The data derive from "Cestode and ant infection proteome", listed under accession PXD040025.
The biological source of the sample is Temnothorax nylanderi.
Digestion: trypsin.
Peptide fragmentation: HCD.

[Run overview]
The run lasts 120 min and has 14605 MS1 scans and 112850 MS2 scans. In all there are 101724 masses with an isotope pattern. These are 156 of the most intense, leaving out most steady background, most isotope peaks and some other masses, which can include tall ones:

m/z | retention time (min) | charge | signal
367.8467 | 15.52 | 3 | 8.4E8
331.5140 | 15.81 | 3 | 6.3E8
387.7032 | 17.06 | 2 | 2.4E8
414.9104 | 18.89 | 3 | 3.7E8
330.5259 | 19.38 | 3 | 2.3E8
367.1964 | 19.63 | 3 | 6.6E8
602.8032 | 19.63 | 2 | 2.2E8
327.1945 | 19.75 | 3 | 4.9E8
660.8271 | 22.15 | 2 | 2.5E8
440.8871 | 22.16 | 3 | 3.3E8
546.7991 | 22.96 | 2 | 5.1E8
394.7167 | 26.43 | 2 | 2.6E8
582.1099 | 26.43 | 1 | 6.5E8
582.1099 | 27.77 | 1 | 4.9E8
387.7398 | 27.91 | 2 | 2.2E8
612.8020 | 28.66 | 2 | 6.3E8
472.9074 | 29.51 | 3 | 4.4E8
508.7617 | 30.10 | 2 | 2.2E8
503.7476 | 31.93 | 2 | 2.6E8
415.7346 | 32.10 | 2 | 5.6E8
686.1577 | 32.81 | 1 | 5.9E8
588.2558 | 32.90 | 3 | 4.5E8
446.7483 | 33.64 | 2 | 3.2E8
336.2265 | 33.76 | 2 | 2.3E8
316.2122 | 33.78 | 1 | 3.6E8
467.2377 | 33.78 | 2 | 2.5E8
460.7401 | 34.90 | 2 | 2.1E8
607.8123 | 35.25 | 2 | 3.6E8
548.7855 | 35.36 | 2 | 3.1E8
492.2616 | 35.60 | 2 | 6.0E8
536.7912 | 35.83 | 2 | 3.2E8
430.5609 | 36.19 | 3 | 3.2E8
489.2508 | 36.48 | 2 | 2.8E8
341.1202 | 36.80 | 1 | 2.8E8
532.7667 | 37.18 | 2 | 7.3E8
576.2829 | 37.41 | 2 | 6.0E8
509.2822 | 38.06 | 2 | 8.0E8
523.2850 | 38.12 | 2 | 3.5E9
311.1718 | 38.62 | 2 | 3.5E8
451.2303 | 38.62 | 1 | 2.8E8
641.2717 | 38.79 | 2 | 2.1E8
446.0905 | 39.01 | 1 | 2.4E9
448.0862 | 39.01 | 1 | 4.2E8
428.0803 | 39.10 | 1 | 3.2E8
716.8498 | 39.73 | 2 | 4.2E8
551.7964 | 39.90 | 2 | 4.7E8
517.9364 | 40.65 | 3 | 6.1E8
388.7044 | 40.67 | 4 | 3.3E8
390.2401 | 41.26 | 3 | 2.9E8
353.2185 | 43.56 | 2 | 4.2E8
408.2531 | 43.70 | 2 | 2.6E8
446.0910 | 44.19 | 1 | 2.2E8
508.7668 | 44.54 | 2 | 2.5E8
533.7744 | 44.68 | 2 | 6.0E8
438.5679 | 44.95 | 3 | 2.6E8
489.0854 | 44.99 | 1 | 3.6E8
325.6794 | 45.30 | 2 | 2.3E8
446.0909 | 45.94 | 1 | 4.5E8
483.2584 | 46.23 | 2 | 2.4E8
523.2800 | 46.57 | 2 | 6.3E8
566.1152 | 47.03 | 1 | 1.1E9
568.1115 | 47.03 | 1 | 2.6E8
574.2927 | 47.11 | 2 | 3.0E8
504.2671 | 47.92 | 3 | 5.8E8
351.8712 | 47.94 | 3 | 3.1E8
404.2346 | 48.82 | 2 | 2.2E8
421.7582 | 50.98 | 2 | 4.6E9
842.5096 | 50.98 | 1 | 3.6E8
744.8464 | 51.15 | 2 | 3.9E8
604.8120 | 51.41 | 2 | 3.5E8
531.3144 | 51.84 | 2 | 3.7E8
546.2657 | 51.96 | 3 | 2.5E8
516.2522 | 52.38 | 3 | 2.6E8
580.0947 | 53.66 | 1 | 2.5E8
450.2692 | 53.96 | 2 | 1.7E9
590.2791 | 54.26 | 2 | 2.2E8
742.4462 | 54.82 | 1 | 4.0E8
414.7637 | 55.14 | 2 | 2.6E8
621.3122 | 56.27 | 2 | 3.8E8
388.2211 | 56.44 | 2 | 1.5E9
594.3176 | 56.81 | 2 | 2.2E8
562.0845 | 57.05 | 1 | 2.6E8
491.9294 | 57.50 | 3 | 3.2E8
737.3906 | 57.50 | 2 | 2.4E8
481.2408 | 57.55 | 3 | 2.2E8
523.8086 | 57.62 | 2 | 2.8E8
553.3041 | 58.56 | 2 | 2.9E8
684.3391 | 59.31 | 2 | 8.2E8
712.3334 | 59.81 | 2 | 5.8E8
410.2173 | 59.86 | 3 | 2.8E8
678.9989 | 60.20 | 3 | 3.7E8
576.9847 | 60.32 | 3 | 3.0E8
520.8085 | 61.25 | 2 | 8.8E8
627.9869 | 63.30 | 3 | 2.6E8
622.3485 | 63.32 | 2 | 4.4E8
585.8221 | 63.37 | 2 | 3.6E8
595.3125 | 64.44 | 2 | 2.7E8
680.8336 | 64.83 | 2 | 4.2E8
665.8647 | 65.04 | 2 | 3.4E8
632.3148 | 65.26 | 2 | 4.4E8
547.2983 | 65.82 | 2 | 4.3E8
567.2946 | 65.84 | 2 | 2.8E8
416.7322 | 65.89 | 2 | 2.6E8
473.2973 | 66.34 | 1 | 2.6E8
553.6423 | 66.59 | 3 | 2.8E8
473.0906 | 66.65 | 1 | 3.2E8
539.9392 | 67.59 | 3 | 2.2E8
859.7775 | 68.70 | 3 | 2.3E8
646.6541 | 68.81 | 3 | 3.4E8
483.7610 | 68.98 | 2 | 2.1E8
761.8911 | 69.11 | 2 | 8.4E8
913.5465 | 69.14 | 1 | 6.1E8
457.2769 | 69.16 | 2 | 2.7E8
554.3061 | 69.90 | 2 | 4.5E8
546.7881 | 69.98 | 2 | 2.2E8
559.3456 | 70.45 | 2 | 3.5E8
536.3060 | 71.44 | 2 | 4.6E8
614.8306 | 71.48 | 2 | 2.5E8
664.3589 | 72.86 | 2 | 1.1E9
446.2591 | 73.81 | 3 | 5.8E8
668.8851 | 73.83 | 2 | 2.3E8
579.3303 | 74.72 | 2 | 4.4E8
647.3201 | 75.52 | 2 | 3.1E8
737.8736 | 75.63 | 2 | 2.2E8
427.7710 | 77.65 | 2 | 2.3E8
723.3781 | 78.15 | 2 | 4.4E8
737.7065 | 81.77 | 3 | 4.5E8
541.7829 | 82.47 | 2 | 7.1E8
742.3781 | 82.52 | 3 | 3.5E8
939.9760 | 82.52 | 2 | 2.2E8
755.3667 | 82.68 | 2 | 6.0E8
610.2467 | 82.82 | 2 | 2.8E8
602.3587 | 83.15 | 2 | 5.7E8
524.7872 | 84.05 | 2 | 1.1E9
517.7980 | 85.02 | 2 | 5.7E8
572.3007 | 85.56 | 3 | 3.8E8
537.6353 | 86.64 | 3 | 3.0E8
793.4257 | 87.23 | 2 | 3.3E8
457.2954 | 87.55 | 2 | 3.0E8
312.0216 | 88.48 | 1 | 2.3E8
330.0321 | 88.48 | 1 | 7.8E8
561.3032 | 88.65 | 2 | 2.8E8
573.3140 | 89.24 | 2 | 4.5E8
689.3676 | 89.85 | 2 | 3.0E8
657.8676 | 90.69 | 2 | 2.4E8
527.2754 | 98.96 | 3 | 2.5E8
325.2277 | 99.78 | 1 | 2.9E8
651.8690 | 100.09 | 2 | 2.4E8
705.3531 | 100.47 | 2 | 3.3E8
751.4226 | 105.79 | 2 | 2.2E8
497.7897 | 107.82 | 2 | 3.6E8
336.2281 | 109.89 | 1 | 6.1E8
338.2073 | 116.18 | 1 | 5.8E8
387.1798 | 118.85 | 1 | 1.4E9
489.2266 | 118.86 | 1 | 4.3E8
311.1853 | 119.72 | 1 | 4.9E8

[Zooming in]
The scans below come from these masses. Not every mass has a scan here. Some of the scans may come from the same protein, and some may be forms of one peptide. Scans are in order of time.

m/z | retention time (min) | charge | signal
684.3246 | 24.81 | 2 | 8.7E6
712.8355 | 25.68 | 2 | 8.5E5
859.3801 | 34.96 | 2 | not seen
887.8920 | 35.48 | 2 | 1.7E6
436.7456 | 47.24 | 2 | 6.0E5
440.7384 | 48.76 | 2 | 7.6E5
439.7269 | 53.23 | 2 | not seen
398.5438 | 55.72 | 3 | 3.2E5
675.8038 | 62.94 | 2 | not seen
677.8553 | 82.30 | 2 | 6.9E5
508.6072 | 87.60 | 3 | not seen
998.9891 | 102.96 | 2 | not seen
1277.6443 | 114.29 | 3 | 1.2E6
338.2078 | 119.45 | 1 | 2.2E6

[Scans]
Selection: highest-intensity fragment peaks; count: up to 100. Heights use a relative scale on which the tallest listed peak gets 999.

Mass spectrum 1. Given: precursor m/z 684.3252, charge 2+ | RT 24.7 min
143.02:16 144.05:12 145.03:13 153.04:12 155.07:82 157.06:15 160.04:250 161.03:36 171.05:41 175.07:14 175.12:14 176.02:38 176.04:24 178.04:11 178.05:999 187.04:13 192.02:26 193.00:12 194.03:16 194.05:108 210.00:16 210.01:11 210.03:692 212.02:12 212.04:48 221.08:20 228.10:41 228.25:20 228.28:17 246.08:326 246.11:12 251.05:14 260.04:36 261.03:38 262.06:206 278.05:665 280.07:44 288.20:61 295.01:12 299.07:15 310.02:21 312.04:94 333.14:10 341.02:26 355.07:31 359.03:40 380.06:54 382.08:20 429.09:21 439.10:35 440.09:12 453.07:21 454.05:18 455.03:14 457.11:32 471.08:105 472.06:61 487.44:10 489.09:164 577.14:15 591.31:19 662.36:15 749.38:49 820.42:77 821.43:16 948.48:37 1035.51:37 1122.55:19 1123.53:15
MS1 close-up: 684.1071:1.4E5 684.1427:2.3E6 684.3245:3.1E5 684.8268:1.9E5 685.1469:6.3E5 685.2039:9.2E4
Possible sequences:
* SSASSQASASTDIR [probable, 90%]
Assigned peaks:
157.06  b2-H2O
175.07  b2
175.12  y1
228.10  b3-H2O
246.11  b3
288.20  y2
333.14  b4
591.31  y5
662.36  y6
749.38  y7
820.42  y8
948.48  y9
1035.51  y10
1122.55  y11

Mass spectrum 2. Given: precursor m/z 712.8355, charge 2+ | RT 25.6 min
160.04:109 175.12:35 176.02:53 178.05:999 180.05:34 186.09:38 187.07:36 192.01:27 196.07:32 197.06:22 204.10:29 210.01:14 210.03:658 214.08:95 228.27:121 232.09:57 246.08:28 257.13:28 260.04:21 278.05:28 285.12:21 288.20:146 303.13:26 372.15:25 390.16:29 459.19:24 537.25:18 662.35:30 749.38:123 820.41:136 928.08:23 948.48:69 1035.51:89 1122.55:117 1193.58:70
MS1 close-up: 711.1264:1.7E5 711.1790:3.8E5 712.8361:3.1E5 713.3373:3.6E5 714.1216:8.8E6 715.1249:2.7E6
Relative to scan 1, the neutral mass is about 57.02 Da heavier. Recurring here: scan 1's y1, y2, y6, y7, y8, y9, y10 and y11. Shifted by that mass: scan 1's b2 to 232.09, b3 to 303.13, b4 to 390.16.
Possible sequences:
* [Carbamidomethyl]-SSASSQASASTDIR [favoured, 70%]
Assigned peaks:
175.12  y1
204.10  a2
214.08  b2-H2O
232.09  b2
285.12  b3-H2O
288.20  y2
303.13  b3
372.15  b4-H2O
390.16  b4
459.19  b5-H2O
662.35  y6
749.38  y7
820.41  y8
948.48  y9
1035.51  y10
1122.55  y11
1193.58  y12

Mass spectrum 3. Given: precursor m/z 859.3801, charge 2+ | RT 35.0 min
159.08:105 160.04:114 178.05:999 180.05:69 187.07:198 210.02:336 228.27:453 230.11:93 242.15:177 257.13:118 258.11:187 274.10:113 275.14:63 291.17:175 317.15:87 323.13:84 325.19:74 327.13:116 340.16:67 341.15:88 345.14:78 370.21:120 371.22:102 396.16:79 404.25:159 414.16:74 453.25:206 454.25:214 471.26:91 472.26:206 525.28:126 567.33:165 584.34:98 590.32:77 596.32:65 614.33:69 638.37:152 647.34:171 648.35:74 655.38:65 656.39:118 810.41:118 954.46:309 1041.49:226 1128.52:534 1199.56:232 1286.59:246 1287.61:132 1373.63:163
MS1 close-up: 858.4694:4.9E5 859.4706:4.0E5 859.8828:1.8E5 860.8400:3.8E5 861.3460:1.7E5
Possible sequences:
* ADASSSASSGSYGGELGSK [secure, 99%]
Assigned peaks:
159.08  a2
187.07  b2
230.11  a3
258.11  b3
274.10  int DAS
291.17  y3
317.15  a4
327.13  b4-H2O
345.14  b4
404.25  y4
414.16  b5-H2O
590.32  y6
647.34  y7
810.41  y8
954.46  y10
1041.49  y11
1128.52  y12
1199.56  y13
1286.59  y14
1373.63  y15

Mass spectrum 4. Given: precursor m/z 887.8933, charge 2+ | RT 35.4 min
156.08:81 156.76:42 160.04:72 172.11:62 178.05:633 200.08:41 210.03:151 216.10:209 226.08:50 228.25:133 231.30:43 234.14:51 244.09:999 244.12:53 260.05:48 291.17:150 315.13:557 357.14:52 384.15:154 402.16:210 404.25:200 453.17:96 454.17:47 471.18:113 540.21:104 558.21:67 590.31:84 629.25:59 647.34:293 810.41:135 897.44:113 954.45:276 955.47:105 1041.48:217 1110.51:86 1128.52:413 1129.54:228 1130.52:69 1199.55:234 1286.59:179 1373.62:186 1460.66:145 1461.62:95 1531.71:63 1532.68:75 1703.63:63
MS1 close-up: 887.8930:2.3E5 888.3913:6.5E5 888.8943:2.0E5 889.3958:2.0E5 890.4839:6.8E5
Relative to scan 3, the neutral mass is about 57.03 Da heavier. The peaks in common include that scan's y7, y8, y10, y11, y12, y13, y14 and y15. Shifted by that mass: scan 3's b2 to 244.09, b3 to 315.13.
Possible sequences:
* [Carbamidomethyl]-ADASSSASSGSYGGELGSK [favoured, 70%]
* AD[Carbamidomethyl]ASSSASSGSYGGELGSK [outside chance, 5%]
Same sequence; the site is what is uncertain.
Assigned peaks under the best match:
216.10  a2
226.08  b2-H2O
234.14  y2
244.09  b2
291.17  y3
315.13  b3
384.15  b4-H2O
402.16  b4
404.25  y4
471.18  b5-H2O
558.21  b6-H2O
590.31  y6
629.25  b7-H2O
647.34  y7
810.41  y8
897.44  y9
954.45  y10
1041.48  y11
1110.51  y12-H2O
1128.52  y12
1199.55  y13
1286.59  y14
1373.62  y15
1460.66  y16
1531.71  y17

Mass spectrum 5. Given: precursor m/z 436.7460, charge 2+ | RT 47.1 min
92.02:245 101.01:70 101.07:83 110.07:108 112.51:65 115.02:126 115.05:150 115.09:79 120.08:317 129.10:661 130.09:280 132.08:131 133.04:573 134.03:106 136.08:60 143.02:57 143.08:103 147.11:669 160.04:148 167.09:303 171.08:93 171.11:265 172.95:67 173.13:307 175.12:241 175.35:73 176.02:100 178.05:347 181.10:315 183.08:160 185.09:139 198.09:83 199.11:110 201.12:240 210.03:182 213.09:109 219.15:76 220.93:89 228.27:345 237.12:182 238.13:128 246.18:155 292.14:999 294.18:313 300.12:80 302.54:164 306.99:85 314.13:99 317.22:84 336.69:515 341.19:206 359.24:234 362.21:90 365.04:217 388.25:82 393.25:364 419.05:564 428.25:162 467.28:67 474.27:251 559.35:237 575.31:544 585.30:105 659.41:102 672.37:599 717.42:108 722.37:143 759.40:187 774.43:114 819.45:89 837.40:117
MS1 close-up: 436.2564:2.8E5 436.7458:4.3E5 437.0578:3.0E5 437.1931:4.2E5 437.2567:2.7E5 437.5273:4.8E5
Possible sequences:
* ISPTDIAR [probable, 95%]
Assigned peaks:
173.13  a2
175.12  y1
201.12  b2
314.13  int PTD
336.69  y6^2+
359.24  y3
474.27  y4
575.31  y5
672.37  y6
759.40  y7

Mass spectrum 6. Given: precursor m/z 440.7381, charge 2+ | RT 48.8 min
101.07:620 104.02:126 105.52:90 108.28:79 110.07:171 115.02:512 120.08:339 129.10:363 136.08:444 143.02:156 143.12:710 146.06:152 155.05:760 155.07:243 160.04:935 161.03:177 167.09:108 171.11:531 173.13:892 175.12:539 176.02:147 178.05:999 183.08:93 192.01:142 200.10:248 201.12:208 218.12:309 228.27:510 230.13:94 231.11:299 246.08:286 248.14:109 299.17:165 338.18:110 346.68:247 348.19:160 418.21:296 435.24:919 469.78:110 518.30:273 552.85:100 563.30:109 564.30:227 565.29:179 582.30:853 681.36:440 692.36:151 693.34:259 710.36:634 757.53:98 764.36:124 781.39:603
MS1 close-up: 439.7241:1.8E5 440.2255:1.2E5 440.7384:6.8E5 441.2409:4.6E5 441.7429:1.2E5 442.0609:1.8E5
Possible sequences:
* VAQFPYR [secure, 99%]
Assigned peaks:
101.07  Imm-Q
120.08  Imm-F
136.08  Imm-Y
143.12  a2
171.11  b2
175.12  y1
299.17  b3
338.18  y2
418.21  y3-NH3
435.24  y3
564.30  y4-H2O
582.30  y4
693.34  y5-NH3
710.36  y5
781.39  y6

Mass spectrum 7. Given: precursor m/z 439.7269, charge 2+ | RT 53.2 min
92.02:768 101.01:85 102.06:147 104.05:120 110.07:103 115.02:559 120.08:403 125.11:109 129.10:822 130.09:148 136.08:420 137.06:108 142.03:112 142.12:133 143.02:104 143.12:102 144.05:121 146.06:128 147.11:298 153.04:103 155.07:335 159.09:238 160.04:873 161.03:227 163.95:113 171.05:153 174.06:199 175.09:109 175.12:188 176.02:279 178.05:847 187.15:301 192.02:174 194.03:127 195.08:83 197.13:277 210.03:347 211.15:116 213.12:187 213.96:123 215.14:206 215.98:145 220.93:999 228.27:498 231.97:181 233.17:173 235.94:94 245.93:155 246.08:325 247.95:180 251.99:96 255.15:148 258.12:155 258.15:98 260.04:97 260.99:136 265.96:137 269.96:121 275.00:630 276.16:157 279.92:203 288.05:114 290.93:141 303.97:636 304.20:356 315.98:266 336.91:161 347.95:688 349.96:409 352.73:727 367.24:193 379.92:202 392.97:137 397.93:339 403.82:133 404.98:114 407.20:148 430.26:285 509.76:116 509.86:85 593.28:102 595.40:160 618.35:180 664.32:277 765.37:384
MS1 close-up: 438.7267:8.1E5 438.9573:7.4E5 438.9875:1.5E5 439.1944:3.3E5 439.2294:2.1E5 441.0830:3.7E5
Possible sequences:
* LTAWMEK [probable, 90%]
Assigned peaks:
102.06  Imm-E
104.05  Imm-M
129.10  y1-H2O
130.09  y1-NH3
147.11  y1
159.09  Imm-W
187.15  a2
197.13  b2-H2O
215.14  b2
276.16  y2
407.20  y3
593.28  y4
664.32  y5
765.37  y6

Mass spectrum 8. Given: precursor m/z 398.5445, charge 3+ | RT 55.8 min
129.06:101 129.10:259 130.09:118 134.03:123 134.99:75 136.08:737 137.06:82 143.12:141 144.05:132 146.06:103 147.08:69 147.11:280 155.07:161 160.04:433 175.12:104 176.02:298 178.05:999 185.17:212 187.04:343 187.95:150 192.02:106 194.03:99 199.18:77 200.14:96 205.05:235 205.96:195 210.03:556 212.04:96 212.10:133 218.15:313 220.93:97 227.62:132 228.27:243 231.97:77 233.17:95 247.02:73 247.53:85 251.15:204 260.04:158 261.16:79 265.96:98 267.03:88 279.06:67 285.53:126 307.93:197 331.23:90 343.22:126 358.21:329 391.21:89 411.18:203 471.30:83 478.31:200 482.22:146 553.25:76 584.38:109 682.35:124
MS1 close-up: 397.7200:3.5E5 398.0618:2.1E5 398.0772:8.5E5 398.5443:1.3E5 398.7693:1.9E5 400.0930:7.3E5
Possible sequences:
* LHC[Carbamidomethyl]AAYFLAK [secure, 99%]
Assigned peaks:
129.10  y1-H2O
130.09  y1-NH3
136.08  Imm-Y
147.11  y1
200.14  y2-H2O
218.15  y2
251.15  b2
331.23  y3
411.18  b3
478.31  y4
482.22  b4
553.25  b5

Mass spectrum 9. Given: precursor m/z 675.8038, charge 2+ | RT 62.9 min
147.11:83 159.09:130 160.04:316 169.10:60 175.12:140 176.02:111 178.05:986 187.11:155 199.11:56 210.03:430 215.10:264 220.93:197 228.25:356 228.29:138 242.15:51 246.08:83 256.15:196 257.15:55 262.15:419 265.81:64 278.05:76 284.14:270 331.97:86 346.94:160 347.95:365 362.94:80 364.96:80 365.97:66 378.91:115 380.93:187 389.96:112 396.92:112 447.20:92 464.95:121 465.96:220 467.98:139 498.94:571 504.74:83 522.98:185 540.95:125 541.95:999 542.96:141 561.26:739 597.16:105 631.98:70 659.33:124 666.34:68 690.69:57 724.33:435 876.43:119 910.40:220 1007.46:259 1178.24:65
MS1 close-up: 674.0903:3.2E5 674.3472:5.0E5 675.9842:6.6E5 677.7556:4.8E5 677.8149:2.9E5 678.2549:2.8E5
Possible sequences:
* VDEPWYPSDSR [secure, 99%]
Assigned peaks:
159.09  Imm-W
175.12  y1
187.11  a2
215.10  b2
262.15  y2
447.20  y7-NH3^2+
561.26  y5
724.33  y6
910.40  y7
1007.46  y8

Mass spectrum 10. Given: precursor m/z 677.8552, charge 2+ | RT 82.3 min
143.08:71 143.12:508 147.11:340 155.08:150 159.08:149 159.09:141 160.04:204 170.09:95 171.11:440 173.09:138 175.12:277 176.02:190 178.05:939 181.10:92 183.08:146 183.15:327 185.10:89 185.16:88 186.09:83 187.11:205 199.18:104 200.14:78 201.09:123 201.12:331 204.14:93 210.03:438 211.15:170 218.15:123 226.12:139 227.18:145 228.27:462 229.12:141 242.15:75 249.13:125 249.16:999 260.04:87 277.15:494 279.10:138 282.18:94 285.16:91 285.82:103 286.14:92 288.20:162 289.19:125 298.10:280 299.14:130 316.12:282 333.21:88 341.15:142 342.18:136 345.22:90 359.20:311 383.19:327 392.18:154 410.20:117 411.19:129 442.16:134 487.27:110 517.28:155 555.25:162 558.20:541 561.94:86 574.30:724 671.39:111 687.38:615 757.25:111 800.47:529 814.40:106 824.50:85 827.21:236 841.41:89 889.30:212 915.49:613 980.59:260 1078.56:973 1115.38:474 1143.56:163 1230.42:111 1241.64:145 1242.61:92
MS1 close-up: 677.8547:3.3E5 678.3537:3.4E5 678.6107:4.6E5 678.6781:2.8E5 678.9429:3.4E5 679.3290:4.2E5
Possible sequences:
* LYYDLLSQPSR [secure, 99%]
Assigned peaks:
175.12  y1
249.16  a2
277.15  b2
342.18  y3-NH3
359.20  y3
392.18  int YDL
442.16  int YYD
487.27  y4
555.25  b4
574.30  y5
687.38  y6
800.47  y7
915.49  y8
1078.56  y9

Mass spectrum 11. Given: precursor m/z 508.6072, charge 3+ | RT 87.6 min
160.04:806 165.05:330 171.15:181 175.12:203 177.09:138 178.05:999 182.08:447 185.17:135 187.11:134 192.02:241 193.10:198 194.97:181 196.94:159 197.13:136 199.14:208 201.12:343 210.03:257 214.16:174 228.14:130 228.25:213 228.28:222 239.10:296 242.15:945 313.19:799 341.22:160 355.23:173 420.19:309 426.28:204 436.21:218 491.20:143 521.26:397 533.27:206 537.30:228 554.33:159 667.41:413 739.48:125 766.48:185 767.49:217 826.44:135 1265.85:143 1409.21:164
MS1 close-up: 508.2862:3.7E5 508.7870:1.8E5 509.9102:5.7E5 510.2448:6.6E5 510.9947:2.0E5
Possible sequences: no reliable match

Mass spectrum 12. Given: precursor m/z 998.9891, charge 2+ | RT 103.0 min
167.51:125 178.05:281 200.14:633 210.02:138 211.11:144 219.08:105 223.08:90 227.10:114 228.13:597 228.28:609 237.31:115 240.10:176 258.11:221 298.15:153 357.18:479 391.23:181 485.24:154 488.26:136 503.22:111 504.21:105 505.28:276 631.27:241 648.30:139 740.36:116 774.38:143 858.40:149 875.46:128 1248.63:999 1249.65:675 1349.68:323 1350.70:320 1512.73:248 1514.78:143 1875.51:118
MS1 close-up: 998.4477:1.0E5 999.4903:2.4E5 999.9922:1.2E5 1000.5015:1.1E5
Possible sequences:
* NLEQYTPEFEQINPFK [secure, 99%]
Assigned peaks:
200.14  a2
211.11  b2-NH3
227.10  int PE
228.13  b2
240.10  int EQ-H2O
258.11  int EQ
357.18  b3
391.23  y3
485.24  b4
488.26  y4-NH3
505.28  y4
631.27  b5-NH3
648.30  b5
875.46  y7
1248.63  y10
1349.68  y11
1512.73  y12

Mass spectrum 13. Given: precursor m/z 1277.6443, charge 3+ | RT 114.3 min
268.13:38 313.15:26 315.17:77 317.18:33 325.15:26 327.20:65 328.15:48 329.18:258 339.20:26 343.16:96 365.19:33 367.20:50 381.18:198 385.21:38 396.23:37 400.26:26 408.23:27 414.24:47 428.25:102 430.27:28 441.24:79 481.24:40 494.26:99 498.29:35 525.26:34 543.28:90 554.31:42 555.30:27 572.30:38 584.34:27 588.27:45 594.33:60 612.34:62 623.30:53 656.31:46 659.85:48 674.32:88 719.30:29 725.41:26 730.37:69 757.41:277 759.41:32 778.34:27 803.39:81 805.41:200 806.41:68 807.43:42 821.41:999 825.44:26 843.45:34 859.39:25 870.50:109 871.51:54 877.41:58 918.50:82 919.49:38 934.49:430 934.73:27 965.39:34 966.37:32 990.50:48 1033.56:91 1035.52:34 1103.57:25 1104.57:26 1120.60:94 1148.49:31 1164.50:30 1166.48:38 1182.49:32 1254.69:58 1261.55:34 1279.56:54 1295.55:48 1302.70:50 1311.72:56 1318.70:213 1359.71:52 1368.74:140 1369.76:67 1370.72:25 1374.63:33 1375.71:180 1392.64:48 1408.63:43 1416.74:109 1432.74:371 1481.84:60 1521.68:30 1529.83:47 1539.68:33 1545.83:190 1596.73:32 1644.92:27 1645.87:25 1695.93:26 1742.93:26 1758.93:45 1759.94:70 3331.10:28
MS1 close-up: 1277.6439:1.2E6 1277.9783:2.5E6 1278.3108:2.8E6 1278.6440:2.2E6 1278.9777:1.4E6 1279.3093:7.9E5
Possible sequences:
* VVDNPVYLSDLGAALTGADAQELQQVLEEM[Oxidation]DILKR isolated at M+1 [outside chance, 30%]
* VVDN[Deamidated]PVYLSDLGAALTGADAQELQQVLEEM[Oxidation]DILKR [outside chance, 15%]
* VVDNPVYLSDLGAALTGADAQ[Deamidated]ELQQVLEEM[Oxidation]DILKR [outside chance, 10%]
The 1 Da shift has two readings: isotope or deamidation.
Assigned peaks under the best match:
396.23  y6^2+
525.26  b5
759.41  y12^2+
807.43  y13-NH3^2+
1695.93  y14-CH4SO
1742.93  y14-NH3
1758.93  y32^2+
1759.94  y14

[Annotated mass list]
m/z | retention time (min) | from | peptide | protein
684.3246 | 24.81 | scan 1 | SSASSQASASTDIR | Uncharacterized PE-PGRS family protein PE_PGRS46-like isoform X1 (A0A6J1RK72)
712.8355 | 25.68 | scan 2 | [Carbamidomethyl]-SSASSQASASTDIR (uncertain) | Uncharacterized PE-PGRS family protein PE_PGRS46-like isoform X1 (A0A6J1RK72), if the peptide is right
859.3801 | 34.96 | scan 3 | ADASSSASSGSYGGELGSK | Uncharacterized PE-PGRS family protein PE_PGRS46-like isoform X1 (A0A6J1RK72)
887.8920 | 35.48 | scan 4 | [Carbamidomethyl]-ADASSSASSGSYGGELGSK (uncertain) | Uncharacterized PE-PGRS family protein PE_PGRS46-like isoform X1 (A0A6J1RK72), if the peptide is right
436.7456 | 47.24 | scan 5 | ISPTDIAR | Probable 26S proteasome non-ATPase regulatory subunit 3 (A0A6J1QW70)
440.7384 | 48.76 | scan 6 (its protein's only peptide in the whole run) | VAQFPYR | Uncharacterized protein LOC112455944 (A0A6J1PX56) (rests on one peptide)
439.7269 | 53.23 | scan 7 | LTAWMEK | glutathione transferase (A0A6J1Q9M3)
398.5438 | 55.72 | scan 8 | LHC[Carbamidomethyl]AAYFLAK | glutathione transferase (A0A6J1Q9M3)
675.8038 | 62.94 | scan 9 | VDEPWYPSDSR | glutathione transferase (A0A6J1Q9M3)
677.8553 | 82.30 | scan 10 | LYYDLLSQPSR | glutathione transferase (A0A6J1Q9M3)
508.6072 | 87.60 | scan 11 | not assigned | -
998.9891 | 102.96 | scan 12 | NLEQYTPEFEQINPFK | glutathione transferase (A0A6J1Q9M3)
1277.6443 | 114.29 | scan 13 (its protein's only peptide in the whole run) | VVDNPVYLSDLGAALTGADAQELQQVLEEM[Oxidation]DILKR isolated at M+1 (only a guess) | Lon protease homolog, mitochondrial (A0A6J1PG30), if the peptide is right (rests on one peptide)
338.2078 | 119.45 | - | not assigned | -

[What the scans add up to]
- Scans 1 and 3: 2 peptides of Uncharacterized PE-PGRS family protein PE_PGRS46-like isoform X1 (LOC112468228, A0A6J1RK72, Temnothorax curvispinosus). These scans cover residues 875-907 of its 913 residues. Scans 2 and 4 may belong here too.
- Scans 7, 8, 9, 10 and 12: 5 peptides of glutathione transferase (LOC112458791, A0A6J1Q9M3, Temnothorax curvispinosus). These scans cover residues 5-15, 37-52, 80-90, 108-117 and 191-197 of its 229 residues.